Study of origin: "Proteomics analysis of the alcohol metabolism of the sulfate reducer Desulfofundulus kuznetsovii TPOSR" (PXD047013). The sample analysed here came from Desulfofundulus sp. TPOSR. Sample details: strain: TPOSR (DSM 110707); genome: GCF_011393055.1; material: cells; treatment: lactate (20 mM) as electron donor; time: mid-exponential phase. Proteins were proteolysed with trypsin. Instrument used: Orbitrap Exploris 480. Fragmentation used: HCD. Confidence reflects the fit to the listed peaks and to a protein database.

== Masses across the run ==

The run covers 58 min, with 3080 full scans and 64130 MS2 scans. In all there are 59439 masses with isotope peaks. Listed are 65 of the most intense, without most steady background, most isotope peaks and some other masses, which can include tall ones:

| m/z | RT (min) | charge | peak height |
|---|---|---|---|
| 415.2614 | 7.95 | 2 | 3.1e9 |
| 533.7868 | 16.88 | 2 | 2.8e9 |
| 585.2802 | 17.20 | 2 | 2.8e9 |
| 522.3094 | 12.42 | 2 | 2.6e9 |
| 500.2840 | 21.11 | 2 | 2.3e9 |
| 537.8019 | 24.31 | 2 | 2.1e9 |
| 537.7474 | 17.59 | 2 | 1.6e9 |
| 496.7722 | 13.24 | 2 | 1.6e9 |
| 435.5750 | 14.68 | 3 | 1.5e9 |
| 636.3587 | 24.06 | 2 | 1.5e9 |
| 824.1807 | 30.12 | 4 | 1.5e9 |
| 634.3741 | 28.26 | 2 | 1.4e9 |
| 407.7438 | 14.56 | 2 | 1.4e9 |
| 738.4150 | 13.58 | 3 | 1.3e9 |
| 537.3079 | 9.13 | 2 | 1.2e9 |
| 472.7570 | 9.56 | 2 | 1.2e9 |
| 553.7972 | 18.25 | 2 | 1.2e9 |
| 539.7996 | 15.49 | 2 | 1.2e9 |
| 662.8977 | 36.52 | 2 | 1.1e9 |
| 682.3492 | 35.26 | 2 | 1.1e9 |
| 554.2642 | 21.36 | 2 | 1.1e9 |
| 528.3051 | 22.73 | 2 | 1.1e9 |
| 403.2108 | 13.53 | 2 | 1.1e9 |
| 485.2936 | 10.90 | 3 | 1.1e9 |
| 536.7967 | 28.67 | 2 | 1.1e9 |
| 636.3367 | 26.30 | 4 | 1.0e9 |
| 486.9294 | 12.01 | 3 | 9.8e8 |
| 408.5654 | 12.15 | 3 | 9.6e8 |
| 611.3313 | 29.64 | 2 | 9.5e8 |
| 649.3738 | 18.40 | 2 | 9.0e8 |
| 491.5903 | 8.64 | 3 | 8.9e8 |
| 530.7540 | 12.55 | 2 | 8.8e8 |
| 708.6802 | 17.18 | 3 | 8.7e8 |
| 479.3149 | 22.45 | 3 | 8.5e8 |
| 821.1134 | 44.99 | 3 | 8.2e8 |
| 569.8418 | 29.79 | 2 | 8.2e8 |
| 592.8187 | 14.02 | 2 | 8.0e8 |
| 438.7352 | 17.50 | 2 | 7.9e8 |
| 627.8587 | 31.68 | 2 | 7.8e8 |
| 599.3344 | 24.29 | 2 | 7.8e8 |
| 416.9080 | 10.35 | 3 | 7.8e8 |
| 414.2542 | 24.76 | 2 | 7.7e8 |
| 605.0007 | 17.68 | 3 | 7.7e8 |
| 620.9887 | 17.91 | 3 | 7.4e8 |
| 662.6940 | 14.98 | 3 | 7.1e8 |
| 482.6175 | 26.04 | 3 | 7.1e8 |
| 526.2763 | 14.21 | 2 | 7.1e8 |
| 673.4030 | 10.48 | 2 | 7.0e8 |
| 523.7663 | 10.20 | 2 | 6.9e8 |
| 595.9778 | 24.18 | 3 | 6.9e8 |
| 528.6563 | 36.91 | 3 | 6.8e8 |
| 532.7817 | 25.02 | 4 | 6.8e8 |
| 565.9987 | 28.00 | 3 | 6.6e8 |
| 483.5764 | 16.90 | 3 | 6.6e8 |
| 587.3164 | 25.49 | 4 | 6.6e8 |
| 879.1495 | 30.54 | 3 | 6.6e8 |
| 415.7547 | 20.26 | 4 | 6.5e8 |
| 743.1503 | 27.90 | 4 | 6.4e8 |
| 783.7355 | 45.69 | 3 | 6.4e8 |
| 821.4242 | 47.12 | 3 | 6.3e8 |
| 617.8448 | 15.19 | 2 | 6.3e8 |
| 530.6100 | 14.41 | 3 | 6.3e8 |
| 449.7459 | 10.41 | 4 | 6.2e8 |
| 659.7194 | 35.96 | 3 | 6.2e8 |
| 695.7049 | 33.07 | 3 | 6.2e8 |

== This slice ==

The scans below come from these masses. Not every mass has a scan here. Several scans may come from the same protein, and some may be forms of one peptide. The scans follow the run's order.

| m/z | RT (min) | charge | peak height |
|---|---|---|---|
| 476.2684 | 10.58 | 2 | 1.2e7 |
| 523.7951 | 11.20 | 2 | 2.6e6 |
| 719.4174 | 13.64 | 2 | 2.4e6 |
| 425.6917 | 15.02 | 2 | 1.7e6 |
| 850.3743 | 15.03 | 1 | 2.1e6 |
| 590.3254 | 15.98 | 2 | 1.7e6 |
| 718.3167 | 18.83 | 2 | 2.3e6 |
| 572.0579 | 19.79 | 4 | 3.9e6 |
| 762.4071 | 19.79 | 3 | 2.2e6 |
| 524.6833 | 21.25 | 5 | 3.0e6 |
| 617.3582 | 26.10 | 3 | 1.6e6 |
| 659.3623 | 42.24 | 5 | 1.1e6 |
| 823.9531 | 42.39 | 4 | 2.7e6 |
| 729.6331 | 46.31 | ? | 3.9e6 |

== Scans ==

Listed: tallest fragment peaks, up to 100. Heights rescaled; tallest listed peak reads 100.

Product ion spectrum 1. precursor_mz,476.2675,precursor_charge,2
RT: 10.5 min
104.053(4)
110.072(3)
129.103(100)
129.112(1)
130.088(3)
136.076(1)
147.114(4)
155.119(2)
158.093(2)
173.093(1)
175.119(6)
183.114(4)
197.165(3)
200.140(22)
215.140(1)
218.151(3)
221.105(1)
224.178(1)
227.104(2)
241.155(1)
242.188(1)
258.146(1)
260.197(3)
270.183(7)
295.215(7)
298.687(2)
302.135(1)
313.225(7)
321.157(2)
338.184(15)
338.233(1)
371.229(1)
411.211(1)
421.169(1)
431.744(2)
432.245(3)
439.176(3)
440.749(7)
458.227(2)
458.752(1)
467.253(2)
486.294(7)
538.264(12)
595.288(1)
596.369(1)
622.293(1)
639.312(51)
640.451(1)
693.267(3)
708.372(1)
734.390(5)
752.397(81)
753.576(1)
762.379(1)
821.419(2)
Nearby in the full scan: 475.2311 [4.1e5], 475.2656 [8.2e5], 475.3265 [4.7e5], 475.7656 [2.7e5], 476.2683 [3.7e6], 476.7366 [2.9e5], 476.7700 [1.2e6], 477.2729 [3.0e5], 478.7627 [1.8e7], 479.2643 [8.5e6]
Annotated peaks: 752.397 (y6); 639.312 (y5); 200.140 (b2); 338.184 (y2); 538.264 (y4); 295.215 (b3-H2O); 313.225 (b3); 440.749 (y7++); 175.119 (y1); 734.390 (y6-H2O); 183.114 (b2-NH3); 321.157 (y2-NH3); 431.744 (y7-H2O++); 158.093 (y1-NH3); 242.188 (internal KL); 215.140 (internal LT); 129.112 (R immonium); 302.135 (internal TAE); 136.076 (Y immonium); 173.093 (internal TA)
Interpretation: AKLTAEYR (near certain)

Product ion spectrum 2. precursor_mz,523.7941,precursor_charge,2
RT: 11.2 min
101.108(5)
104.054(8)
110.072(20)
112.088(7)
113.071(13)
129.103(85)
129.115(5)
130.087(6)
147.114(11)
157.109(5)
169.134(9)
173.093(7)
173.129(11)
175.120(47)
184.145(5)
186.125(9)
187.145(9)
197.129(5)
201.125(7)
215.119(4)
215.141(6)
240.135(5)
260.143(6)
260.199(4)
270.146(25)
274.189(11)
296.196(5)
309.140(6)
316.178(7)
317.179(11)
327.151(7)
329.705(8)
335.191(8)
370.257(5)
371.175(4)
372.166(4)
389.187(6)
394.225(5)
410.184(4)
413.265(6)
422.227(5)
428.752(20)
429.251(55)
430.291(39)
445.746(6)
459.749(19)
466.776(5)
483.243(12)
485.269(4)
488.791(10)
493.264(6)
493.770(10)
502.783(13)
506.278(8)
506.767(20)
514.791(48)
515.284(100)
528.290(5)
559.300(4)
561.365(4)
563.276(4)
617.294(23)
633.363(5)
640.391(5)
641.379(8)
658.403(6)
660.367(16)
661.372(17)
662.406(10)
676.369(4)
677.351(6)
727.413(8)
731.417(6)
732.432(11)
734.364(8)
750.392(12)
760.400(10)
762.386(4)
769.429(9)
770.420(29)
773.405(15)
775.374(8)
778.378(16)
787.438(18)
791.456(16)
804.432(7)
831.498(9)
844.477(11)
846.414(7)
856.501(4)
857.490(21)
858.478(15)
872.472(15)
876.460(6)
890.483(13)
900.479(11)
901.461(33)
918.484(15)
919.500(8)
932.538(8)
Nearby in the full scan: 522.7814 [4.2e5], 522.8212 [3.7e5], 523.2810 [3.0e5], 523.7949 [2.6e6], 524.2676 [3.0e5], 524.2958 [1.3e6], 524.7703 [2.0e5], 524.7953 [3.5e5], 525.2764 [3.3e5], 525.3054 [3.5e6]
Annotated peaks: 515.284 (prec-NH3++); 514.791 (prec-H2O++); 175.120 (y1); 430.291 (y3); 901.461 (y7-NH3); 770.420 (y6-NH3); 617.294 (b5); 459.749 (y7++); 787.438 (y6); 773.405 (b6); 872.472 (b7); 918.484 (y7); 844.477 (a7); 900.479 (y7-H2O); 274.189 (y2); 769.429 (y6-H2O); 104.054 (M immonium); 329.705 (y5++); 641.379 (y5-NH3); 112.088 (R-NH3 immonium); 413.265 (y3-NH3); 389.187 (b3); 658.403 (y5); 260.143 (b2); 129.115 (R immonium); 394.225 (y6++); 157.109 (y1-H2O); 528.290 (y4-NH3); 640.391 (y5-H2O); 101.108 (a1); 371.175 (b3-H2O); 372.166 (b3-NH3)
Interpretation: KMELDRVR (near certain)

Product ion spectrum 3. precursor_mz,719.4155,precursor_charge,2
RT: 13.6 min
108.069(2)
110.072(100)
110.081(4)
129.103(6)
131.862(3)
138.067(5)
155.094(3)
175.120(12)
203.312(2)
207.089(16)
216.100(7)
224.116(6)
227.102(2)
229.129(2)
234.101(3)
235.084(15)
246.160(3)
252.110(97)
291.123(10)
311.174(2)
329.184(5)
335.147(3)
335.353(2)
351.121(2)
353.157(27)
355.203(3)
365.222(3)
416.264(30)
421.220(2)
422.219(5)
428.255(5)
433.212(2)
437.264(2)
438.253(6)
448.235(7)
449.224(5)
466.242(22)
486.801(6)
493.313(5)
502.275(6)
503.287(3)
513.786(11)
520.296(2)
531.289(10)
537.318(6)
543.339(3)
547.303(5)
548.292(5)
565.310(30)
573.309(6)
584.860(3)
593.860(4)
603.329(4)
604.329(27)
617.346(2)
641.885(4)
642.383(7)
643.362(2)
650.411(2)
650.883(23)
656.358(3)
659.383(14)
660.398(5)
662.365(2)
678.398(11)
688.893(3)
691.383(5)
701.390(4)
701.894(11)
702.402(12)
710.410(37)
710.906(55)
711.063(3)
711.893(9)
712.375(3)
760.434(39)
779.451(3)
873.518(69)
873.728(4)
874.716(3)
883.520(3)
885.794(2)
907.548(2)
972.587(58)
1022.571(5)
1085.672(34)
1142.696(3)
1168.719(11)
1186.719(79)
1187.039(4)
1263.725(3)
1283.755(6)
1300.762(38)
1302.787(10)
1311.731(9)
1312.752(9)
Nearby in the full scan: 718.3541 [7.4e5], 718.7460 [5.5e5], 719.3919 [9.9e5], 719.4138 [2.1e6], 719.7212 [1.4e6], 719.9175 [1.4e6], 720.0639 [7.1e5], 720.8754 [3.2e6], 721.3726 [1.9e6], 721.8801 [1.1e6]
Annotated peaks: 110.072 (H immonium); 252.110 (b2); 1186.719 (y11); 873.518 (y8); 972.587 (y9); 710.906 (prec-NH3++); 760.434 (y7); 1300.762 (y12); 710.410 (prec-H2O++); 1085.672 (y10); 565.310 (b5); 416.264 (y4); 353.157 (b3); 650.883 (y12++); 466.242 (b4); 235.084 (b2-NH3); 659.383 (y6); 175.120 (y1); 678.398 (b6); 1168.719 (y11-H2O); 531.289 (y5); 216.100 (internal NT); 448.235 (b4-H2O); 224.116 (a2); 537.318 (a5); 486.801 (y9++); 1283.755 (y12-NH3); 428.255 (y8-H2O++); 1022.571 (b9); 329.184 (internal NTL); 548.292 (b5-NH3); 547.303 (b10++); 593.860 (y11++); 641.885 (y12-H2O++); 234.101 (b2-H2O); 246.160 (y2); 335.147 (b3-H2O); 584.860 (y11-H2O++); 1263.725 (b12); 543.339 (y10++); 779.451 (b7); 437.264 (y8++); 311.174 (internal NTL-H2O); 907.548 (b8); 229.129 (y2-NH3)
Interpretation: HNTLVITKDAVAR (near certain)

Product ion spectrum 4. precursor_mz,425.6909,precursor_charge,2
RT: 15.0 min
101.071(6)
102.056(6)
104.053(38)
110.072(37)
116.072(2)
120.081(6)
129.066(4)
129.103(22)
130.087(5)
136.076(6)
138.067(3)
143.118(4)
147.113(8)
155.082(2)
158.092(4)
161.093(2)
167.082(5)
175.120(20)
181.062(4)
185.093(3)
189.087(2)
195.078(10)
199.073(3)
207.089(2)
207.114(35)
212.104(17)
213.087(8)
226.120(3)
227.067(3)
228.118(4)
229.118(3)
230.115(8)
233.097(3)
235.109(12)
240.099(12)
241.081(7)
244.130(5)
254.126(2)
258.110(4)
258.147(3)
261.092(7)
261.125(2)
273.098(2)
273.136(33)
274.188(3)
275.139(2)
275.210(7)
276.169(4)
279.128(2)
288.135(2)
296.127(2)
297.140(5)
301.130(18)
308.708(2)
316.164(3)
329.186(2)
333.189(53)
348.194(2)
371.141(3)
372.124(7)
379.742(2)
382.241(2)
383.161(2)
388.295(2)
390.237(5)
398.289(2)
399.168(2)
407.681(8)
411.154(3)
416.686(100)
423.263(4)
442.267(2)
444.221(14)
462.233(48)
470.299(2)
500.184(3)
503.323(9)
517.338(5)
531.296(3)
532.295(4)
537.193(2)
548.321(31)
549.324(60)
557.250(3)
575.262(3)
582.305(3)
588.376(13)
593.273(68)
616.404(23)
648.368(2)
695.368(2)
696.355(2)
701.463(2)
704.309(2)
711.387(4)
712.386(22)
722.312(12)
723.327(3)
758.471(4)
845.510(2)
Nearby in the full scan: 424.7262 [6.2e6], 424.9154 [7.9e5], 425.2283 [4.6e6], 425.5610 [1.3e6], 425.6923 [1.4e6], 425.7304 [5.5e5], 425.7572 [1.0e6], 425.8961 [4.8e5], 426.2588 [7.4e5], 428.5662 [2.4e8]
Annotated peaks: 416.686 (prec-H2O++); 593.273 (y5); 333.189 (y3); 462.233 (y4); 104.053 (M immonium); 175.120 (y1); 444.221 (y4-H2O); 722.312 (y6); 240.099 (b2-H2O); 230.115 (a2); 261.092 (internal EM); 241.081 (b2-NH3); 372.124 (b3-NH3); 102.056 (E immonium); 101.071 (a1); 297.140 (y5++); 158.092 (y1-NH3); 258.110 (b2); 276.169 (y2); 233.097 (internal EM-CO); 575.262 (y5-H2O); 500.184 (b4-H2O); 371.141 (b3-H2O); 316.164 (y3-NH3); 704.309 (y6-H2O); 288.135 (y5-H2O++)
Interpretation: QEMEGTR (near certain)

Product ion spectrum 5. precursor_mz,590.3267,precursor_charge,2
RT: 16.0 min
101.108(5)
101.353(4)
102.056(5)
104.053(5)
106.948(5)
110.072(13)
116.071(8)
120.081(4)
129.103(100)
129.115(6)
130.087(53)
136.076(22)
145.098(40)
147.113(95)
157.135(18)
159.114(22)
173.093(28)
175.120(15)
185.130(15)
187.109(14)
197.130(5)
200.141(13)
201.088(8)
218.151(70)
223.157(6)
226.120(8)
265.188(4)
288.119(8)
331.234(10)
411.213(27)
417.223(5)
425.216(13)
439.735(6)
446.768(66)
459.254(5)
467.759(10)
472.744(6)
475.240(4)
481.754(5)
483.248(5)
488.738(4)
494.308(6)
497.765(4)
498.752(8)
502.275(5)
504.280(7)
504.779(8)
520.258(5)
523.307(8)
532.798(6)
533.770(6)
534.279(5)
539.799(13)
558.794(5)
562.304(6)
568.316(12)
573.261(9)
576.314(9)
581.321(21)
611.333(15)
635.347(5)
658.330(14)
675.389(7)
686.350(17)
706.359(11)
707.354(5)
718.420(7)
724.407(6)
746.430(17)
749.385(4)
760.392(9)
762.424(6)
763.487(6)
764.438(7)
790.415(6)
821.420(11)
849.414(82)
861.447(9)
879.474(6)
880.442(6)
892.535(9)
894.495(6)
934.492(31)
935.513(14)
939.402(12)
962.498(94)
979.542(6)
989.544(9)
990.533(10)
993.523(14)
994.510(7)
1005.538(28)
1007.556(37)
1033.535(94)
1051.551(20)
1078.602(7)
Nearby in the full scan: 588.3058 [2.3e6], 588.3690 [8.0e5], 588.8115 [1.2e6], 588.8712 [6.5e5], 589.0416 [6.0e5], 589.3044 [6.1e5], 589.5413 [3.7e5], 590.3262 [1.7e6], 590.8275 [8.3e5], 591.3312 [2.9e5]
Annotated peaks: 129.103 (y1-H2O); 147.113 (y1); 1033.535 (b9); 962.498 (b8); 849.414 (b7); 218.151 (y2); 446.768 (y7++); 130.087 (y1-NH3); 145.098 (a2); 1007.556 (y8); 173.093 (b2); 1005.538 (a9); 136.076 (Y immonium); 581.321 (prec-H2O++); 157.135 (internal LA-CO); 686.350 (b6); 185.130 (internal LA); 200.141 (y2-H2O); 539.799 (y9++); 821.420 (a7); 331.234 (y3); 990.533 (y8-NH3); 573.261 (b5); 989.544 (y8-H2O); 892.535 (y7); 504.779 (y8++ M+1); 288.119 (b3); 1078.602 (y9); 504.280 (y8++); 472.744 (b8-H2O++); 562.304 (internal ERLY); 763.487 (y6); 129.115 (R immonium); 101.108 (K immonium); 481.754 (b8++); 102.056 (E immonium)
Interpretation: TADERLYLAK (near certain)

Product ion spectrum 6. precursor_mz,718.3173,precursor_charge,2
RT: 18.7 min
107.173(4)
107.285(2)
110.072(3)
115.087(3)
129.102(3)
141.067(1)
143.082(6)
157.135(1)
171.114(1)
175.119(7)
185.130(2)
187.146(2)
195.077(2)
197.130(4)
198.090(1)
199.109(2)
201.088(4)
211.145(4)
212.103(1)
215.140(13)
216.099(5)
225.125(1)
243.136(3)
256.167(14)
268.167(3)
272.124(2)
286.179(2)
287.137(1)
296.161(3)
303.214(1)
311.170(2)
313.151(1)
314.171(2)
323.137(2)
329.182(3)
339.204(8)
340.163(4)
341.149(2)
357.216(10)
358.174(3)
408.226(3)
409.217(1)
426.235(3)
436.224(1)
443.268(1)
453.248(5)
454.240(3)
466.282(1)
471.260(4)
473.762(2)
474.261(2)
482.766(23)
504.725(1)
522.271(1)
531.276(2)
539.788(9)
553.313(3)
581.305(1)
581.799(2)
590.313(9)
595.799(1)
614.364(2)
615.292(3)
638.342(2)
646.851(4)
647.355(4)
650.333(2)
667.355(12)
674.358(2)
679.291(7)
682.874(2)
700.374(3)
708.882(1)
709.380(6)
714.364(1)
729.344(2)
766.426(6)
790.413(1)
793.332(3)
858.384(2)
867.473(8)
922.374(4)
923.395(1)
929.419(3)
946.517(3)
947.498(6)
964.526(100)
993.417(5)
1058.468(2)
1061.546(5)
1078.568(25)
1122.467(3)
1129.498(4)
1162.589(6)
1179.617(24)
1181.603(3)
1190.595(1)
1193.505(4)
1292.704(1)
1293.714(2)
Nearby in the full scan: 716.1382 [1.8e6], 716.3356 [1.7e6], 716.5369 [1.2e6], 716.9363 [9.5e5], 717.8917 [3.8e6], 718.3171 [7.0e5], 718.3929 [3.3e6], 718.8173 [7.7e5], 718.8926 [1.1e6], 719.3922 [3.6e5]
Annotated peaks: 215.140 (a2); 175.119 (y1); 679.291 (y5); 993.417 (y8); 1193.505 (y10); 1129.498 (y10-CH4SO); 922.374 (y7); 793.332 (y6); 615.292 (y5-CH4SO); 243.136 (b2); 929.419 (y8-CH4SO); 1122.467 (y9); 296.161 (b3-H2O); 286.179 (a3); 858.384 (y7-CH4SO); 1058.468 (y9-CH4SO); 314.171 (b3); 225.125 (b2-H2O)
Interpretation: EIAEAENPM[+15.9949]EMR (toss-up); or EIAEAENPMEM[+15.9949]R (toss-up)
The peaks do not settle the modification site.

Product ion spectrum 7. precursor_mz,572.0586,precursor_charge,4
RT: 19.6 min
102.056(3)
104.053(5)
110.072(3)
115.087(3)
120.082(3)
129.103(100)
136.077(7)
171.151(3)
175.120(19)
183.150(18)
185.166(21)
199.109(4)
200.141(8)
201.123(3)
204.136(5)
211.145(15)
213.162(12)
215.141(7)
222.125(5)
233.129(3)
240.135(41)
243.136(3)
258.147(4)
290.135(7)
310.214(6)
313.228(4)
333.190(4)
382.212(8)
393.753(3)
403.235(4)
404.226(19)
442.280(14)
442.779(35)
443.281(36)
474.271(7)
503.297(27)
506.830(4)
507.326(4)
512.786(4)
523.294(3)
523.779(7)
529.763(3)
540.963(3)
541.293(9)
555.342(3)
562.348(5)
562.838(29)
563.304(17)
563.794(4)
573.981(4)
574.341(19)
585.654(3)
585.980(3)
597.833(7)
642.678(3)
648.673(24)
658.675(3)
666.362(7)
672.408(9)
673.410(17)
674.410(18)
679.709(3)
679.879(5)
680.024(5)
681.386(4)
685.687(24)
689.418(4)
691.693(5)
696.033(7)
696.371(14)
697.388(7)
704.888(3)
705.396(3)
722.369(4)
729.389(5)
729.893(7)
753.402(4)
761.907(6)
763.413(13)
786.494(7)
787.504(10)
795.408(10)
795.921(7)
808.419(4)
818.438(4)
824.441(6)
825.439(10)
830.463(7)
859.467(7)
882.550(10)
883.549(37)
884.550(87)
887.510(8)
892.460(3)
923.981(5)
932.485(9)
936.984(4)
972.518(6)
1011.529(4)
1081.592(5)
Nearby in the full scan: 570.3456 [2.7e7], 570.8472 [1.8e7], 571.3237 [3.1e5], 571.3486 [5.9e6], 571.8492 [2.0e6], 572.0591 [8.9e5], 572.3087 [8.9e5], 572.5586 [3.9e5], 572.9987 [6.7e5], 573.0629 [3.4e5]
Against scan 1, the neutral mass is about 1333.68 Da heavier. Shared peaks include scan 1's b2, b3 and y1.
Annotated peaks: 503.297 (y5); 175.120 (y1); 404.226 (y4); 696.371 (b12-NH3++); 763.413 (y7); 200.141 (b2); 382.212 (y7++); 696.033 (y18+++); 666.362 (y6); 136.077 (Y immonium); 761.907 (b13++); 753.402 (b13-NH3++); 333.190 (y3); 1011.529 (b18-H2O++); 313.228 (b3); 705.396 (b12++ M+1); 704.888 (b12++); 120.082 (F immonium); 102.056 (E immonium)
Interpretation: AKLTAEYREKFANPYVASAR (very likely)

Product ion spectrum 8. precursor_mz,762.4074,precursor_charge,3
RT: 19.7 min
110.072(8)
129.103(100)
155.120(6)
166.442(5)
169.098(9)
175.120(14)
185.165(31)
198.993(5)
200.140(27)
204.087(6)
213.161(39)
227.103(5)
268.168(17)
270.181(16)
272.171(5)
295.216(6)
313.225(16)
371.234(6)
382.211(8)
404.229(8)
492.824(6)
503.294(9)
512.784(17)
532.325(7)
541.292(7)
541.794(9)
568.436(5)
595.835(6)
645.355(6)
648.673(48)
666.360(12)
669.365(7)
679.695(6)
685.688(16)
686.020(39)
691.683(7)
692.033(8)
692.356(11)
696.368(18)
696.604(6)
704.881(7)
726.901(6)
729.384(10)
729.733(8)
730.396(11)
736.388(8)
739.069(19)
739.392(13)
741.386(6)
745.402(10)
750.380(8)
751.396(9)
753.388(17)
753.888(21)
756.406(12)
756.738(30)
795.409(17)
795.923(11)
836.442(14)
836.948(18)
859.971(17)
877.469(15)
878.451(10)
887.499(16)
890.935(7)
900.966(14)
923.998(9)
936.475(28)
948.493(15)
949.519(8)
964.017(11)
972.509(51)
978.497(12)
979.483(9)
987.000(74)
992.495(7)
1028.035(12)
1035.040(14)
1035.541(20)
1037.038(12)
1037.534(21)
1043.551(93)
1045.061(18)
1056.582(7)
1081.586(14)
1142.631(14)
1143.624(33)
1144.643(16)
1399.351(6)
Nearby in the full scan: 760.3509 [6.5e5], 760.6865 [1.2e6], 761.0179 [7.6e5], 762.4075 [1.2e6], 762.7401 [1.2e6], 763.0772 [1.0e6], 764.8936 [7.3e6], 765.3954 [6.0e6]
The same neutral mass as scan 7, in a different charge state and at about the same time. Recurring here: that scan's b2, b3, b12++, y1, y4, y5, y6 and y7++.
Annotated peaks: 1043.551 (y18++); 987.000 (y17++); 756.738 (prec-NH3+++); 936.475 (y16++); 200.140 (b2); 753.888 (b13-NH3++ M+1); 1035.541 (y18-NH3++ M+1); 836.948 (y14++ M+1); 696.368 (b12-NH3++); 753.388 (b13-NH3++); 313.225 (b3); 948.493 (y9); 877.469 (y8); 1035.040 (y18-NH3++); 900.966 (y15++); 175.120 (y1); 836.442 (y14++); 978.497 (y17-NH3++); 756.406 (prec-H2O+++); 666.360 (y6); 745.402 (y7-H2O); 503.294 (y5); 382.211 (y7++); 404.229 (y4); 669.365 (b11++); 704.881 (b12++); 295.216 (b3-H2O); 595.835 (b10++)
Interpretation: AKLTAEYREKFANPYVASAR (near certain)

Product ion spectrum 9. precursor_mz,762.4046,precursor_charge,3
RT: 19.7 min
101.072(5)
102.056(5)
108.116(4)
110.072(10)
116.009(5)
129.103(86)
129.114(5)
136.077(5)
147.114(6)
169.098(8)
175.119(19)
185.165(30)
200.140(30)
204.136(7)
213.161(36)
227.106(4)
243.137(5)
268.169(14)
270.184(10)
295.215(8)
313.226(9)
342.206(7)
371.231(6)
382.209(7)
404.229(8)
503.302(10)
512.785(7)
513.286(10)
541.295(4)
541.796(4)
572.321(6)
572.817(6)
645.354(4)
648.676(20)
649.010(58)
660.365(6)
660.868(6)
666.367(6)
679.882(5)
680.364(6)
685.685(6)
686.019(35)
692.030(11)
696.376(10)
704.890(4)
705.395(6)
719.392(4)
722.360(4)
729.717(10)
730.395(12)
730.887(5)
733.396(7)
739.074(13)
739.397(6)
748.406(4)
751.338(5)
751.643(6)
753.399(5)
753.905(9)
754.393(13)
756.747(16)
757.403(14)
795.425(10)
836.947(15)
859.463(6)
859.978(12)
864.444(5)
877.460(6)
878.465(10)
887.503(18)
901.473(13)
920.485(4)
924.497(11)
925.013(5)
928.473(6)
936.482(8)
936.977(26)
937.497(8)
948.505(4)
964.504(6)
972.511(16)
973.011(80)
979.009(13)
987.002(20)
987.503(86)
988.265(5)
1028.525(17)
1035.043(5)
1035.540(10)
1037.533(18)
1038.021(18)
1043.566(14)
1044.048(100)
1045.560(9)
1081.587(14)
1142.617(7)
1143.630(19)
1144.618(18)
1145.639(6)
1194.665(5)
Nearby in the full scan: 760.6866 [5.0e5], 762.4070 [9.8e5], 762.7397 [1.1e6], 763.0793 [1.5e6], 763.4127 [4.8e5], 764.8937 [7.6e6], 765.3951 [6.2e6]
Same precursor as scan 8 and at about the same time. Shared peaks include that scan's y5, y6, y7++, y8, y9, y16++, y17++ and y18++.
Annotated peaks: 200.140 (b2); 987.002 (y17++); 175.119 (y1); 756.747 (prec-NH3+++); 1043.566 (y18++); 1035.540 (y18-NH3++ M+1); 503.302 (y5); 696.376 (b12-NH3++); 313.226 (b3); 1045.560 (b9-NH3); 404.229 (y4); 295.215 (b3-H2O); 936.482 (y16++); 382.209 (y7++); 660.868 (b11-NH3++); 705.395 (b12++ M+1); 877.460 (y8); 666.367 (y6); 660.365 (b11-H2O++); 859.463 (y8-H2O); 1035.043 (y18-NH3++); 129.114 (R immonium); 102.056 (E immonium); 136.077 (Y immonium); 753.399 (b13-NH3++); 948.505 (y9); 704.890 (b12++)
Interpretation: AKLTAEYREKFANPYVASAR (very likely)

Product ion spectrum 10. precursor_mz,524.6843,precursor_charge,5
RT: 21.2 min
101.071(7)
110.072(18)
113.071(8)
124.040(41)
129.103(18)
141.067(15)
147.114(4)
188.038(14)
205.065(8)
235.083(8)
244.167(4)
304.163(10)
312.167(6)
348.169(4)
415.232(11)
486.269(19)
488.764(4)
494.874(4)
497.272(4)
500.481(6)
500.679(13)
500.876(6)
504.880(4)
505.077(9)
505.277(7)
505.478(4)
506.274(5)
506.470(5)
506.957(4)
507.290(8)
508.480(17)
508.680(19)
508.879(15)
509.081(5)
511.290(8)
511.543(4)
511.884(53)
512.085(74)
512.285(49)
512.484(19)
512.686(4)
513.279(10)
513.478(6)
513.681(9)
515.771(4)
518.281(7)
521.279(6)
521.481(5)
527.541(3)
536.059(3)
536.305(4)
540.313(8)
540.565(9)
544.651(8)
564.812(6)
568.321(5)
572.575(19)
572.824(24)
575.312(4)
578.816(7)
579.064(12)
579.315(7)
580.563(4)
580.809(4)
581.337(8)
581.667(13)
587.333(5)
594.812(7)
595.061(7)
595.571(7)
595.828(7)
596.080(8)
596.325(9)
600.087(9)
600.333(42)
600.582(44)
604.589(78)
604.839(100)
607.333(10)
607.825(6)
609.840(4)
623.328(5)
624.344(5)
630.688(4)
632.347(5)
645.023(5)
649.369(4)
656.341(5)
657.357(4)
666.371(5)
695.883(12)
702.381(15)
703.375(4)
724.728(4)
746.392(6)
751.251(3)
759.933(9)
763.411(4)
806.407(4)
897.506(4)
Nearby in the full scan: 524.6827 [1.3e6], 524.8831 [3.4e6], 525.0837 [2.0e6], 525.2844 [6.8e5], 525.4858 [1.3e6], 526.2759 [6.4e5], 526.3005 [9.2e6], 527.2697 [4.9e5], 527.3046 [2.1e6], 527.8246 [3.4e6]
Annotated peaks: 512.085 (prec-CH4SO^5 M+1); 511.884 (prec-CH4SO^5); 512.285 (prec-CH4SO^5 M+2); 486.269 (y6); 512.484 (prec-CH4SO^5 M+3); 110.072 (H immonium); 129.103 (y1-H2O); 141.067 (b2-CH4SO); 695.883 (y13++); 415.232 (y5); 513.279 (y22^5); 513.681 (y22^5 M+2); 759.933 (y14++); 205.065 (b2); 544.651 (y15+++); 101.071 (Q immonium); 312.167 (y7++); 513.478 (y22^5 M+1); 521.279 (prec-NH3^5); 587.333 (y16+++); 521.481 (prec-NH3^5 M+1); 623.328 (y7); 147.114 (y1); 506.957 (y14+++); 244.167 (y2); 575.312 (y11++)
Interpretation: GM[+15.9949]QERLEQLKQLREQIHAGGGPK (very likely)

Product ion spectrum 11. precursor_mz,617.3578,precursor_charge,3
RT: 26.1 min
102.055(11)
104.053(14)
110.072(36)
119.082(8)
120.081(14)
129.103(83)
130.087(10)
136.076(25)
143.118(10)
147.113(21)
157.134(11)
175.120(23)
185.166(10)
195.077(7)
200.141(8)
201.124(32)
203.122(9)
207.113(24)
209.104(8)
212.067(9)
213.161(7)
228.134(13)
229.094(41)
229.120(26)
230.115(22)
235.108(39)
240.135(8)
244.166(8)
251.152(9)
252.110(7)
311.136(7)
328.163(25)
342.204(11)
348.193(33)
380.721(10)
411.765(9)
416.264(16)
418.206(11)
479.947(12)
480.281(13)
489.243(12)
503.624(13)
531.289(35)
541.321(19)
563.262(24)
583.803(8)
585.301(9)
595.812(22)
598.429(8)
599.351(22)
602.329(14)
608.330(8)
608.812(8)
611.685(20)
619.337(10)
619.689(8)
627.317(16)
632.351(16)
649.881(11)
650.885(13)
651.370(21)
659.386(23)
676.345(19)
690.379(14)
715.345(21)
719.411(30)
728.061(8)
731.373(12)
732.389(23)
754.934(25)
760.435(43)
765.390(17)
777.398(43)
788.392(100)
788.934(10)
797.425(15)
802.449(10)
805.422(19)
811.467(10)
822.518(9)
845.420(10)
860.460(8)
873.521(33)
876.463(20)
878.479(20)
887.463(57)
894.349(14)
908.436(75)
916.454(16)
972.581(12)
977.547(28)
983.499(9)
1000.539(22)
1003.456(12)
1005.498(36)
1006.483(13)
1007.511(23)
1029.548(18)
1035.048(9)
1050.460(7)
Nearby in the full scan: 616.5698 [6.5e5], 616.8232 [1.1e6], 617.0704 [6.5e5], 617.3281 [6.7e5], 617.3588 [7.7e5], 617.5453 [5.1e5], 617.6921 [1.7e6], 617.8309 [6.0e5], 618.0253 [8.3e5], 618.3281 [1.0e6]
Relative to scan 3, this peptide measures about 412.24 Da heavier. The peaks in common include that scan's y1, y4, y5, y6, y7, y8, y9 and y12++. Moved by the same mass: that scan's b3 to 765.390 (b7 here), b4 to 878.479 (b8 here), b5 to 977.547 (b9 here).
Annotated peaks: 760.435 (y7); 110.072 (H immonium); 531.289 (y5); 873.521 (y8); 201.124 (a2); 719.411 (y13++); 977.547 (b9); 229.120 (b2); 754.934 (y14++); 175.120 (y1); 659.386 (y6); 878.479 (b8); 611.685 (prec-NH3+++); 541.321 (y15+++); 765.390 (b7); 416.264 (y4); 650.885 (y12++); 503.624 (y14+++); 972.581 (y9); 342.204 (b3); 380.721 (y7++); 860.460 (b8-H2O)
Interpretation: DLLAHNTLVITKDAVAR (near certain)

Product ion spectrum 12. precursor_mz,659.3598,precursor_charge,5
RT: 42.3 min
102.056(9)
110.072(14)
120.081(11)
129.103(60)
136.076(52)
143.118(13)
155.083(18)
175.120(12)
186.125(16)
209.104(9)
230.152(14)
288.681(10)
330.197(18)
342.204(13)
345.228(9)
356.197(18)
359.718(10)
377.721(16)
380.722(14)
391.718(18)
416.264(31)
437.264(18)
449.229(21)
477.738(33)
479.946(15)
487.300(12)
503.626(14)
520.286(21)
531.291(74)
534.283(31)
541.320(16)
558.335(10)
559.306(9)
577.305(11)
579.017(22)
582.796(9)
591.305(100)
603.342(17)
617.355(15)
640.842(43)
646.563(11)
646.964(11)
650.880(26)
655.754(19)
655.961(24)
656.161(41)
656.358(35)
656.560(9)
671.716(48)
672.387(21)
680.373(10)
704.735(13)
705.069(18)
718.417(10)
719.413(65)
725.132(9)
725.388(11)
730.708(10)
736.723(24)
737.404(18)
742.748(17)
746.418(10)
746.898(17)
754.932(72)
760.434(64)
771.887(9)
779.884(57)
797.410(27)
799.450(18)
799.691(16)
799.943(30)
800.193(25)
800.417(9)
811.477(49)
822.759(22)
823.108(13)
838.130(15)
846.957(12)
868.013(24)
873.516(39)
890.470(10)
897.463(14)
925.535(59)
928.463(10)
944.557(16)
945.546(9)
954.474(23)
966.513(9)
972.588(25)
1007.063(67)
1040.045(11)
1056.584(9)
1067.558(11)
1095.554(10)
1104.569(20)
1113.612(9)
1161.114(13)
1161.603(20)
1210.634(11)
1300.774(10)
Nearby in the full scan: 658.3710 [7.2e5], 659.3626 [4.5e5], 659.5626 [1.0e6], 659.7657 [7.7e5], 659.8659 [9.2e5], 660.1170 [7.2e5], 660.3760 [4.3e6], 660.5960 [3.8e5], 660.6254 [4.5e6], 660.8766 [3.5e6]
Against scan 11, this peptide measures about 1442.71 Da heavier. Shared peaks include that scan's y7++, y8, y9, y12++, y13++, y14++, y14+++ and y15+++.
Annotated peaks: 591.305 (b12++); 531.291 (y5); 754.932 (y14++); 1007.063 (y18++); 719.413 (y13++); 760.434 (y7); 925.535 (y17++); 779.884 (b15++); 136.076 (Y immonium); 811.477 (y15++); 671.716 (y18+++); 640.842 (b13++); 656.161 (prec-NH3^5 M+1); 873.516 (y8); 656.358 (prec-NH3^5 M+2); 477.738 (b10++); 416.264 (y4); 534.283 (b11++); 650.880 (y12++); 972.588 (y9); 655.961 (prec-NH3^5); 736.723 (b21+++); 868.013 (y16++); 954.474 (b10); 579.017 (y16+++); 449.229 (b9++); 1104.569 (b21++); 655.754 (prec-H2O^5); 437.264 (y8++); 155.083 (b2); 705.069 (y19+++ M+1); 330.197 (y6++); 391.718 (b8++); 799.450 (y22+++); 356.197 (b7++); 742.748 (y20+++); 541.320 (y15+++); 617.355 (y17+++); 479.946 (y13+++); 230.152 (internal TK); 380.722 (y7++); 110.072 (H immonium); 897.463 (b9); 503.626 (y14+++); 342.204 (internal DLL); 1161.114 (b22++); 704.735 (y19+++); 175.120 (y1); 1067.558 (b11); 1210.634 (b23++); 1095.554 (b21-H2O++); 1300.774 (y12); 890.470 (y25+++); 746.418 (y14-NH3++); 1056.584 (y19++); 966.513 (y27+++); 1113.612 (y20++); 345.228 (y3); 582.796 (b12-NH3++); 656.560 (prec-NH3^5 M+3); 209.104 (internal AH)
Interpretation: PGIKPMSADGLNVYDLLAHNTLVITKDAVAR (near certain)

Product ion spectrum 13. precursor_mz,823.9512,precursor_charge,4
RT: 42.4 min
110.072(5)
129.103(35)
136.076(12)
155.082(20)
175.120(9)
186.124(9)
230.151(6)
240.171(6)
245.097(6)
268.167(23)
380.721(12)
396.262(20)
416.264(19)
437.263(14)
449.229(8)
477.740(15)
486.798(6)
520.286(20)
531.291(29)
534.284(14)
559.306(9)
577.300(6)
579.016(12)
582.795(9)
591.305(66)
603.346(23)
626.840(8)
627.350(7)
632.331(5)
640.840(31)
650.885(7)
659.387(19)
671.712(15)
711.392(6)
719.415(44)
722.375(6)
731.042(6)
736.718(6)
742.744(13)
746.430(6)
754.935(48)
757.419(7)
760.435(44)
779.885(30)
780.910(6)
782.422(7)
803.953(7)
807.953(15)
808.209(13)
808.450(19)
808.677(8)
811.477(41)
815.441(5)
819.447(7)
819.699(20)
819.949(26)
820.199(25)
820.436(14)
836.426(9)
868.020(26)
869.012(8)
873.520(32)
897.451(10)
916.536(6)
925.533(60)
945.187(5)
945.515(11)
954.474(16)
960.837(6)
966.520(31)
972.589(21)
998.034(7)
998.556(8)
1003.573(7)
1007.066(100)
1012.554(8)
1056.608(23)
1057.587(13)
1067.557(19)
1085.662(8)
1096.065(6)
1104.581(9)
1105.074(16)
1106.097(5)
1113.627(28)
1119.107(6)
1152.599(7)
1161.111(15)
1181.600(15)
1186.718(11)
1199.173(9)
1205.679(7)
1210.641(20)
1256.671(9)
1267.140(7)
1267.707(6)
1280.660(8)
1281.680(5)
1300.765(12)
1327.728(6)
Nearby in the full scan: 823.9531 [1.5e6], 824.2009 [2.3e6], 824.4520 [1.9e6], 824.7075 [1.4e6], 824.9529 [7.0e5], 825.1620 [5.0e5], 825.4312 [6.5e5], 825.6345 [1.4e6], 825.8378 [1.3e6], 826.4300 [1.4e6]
Same neutral mass as scan 12, in a different charge state and at about the same time. The peaks in common include that scan's y16+++, y17++, y18++, y18+++, y19++, y20++, y20+++ and y27+++.
Annotated peaks: 1007.066 (y18++); 591.305 (b12++); 925.533 (y17++); 754.935 (y14++); 760.435 (y7); 719.415 (y13++); 811.477 (y15++); 873.520 (y8); 966.520 (y27+++); 640.840 (b13++); 779.885 (b15++); 531.291 (y5); 1113.627 (y20++); 819.949 (prec-NH3++++ M+1); 868.020 (y16++); 820.199 (prec-NH3++++ M+2); 1056.608 (y19++); 268.167 (b3); 972.589 (y9); 155.082 (b2); 1210.641 (b23++); 396.262 (b4); 819.699 (prec-NH3++++); 416.264 (y4); 1067.557 (b11); 659.387 (y6); 954.474 (b10); 477.740 (b10++); 1161.111 (b22++); 671.712 (y18+++); 1181.600 (b12); 534.284 (b11++); 437.263 (y8++); 742.744 (y20+++); 1300.765 (y12); 380.721 (y7++); 136.076 (Y immonium); 579.016 (y16+++); 1186.718 (y11); 897.451 (b9); 836.426 (b16++); 582.795 (b12-NH3++); 175.120 (y1); 998.556 (y18-NH3++); 1085.662 (y10); 1280.660 (b13); 449.229 (b9++); 650.885 (y12++); 1152.599 (b22-NH3++); 782.422 (b8); 819.447 (prec-H2O++++); 240.171 (a3); 736.718 (b21+++); 486.798 (y9++); 916.536 (y17-H2O++); 711.392 (b7); 230.151 (internal TK); 722.375 (b14++); 632.331 (b13-NH3++); 110.072 (H immonium)
Interpretation: PGIKPMSADGLNVYDLLAHNTLVITKDAVAR (near certain)

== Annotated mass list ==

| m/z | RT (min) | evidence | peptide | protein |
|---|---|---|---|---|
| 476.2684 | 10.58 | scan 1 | AKLTAEYR | Propionyl-CoA carboxylase beta chain (A0A1M6BJH0) |
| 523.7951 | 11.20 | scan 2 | KMELDRVR | Protease-4 (A0A1M6KBX2) |
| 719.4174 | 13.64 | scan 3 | HNTLVITKDAVAR | rplD |
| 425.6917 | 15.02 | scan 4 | QEMEGTR | leuC |
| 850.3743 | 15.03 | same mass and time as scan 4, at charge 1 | QEMEGTR | leuC |
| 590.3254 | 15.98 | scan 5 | TADERLYLAK | Diguanylate cyclase (GGDEF) domain-containing protein (A0A1M6EIT5) |
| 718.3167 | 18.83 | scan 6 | EIAEAENPM[+15.9949]EMR (site uncertain) | Propionyl-CoA carboxylase beta chain (A0A1M6BJH0) |
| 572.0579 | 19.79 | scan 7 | AKLTAEYREKFANPYVASAR | Propionyl-CoA carboxylase beta chain (A0A1M6BJH0) |
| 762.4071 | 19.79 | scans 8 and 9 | AKLTAEYREKFANPYVASAR | Propionyl-CoA carboxylase beta chain (A0A1M6BJH0) |
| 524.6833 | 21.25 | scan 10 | GM[+15.9949]QERLEQLKQLREQIHAGGGPK | Propionyl-CoA carboxylase beta chain (A0A1M6BJH0) |
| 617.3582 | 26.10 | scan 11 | DLLAHNTLVITKDAVAR | rplD |
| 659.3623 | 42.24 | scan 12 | PGIKPMSADGLNVYDLLAHNTLVITKDAVAR | rplD |
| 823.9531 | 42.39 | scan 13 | PGIKPMSADGLNVYDLLAHNTLVITKDAVAR | rplD |
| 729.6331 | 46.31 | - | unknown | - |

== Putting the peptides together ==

- Scans 1, 6, 7, 8, 9 and 10: 4 peptides of Propionyl-CoA carboxylase beta chain (SAMN02745219_00417, A0A1M6BJH0, Desulfofundulus thermosubterraneus). These scans cover residues 2-24 and 440-471 of its 511 residues.
- Scans 3, 11, 12 and 13: 3 peptides of Large ribosomal subunit protein uL4 (rplD, A0A1M6G7V7, Desulfofundulus thermosubterraneus). These scans cover residues 171-201 of its 208 residues.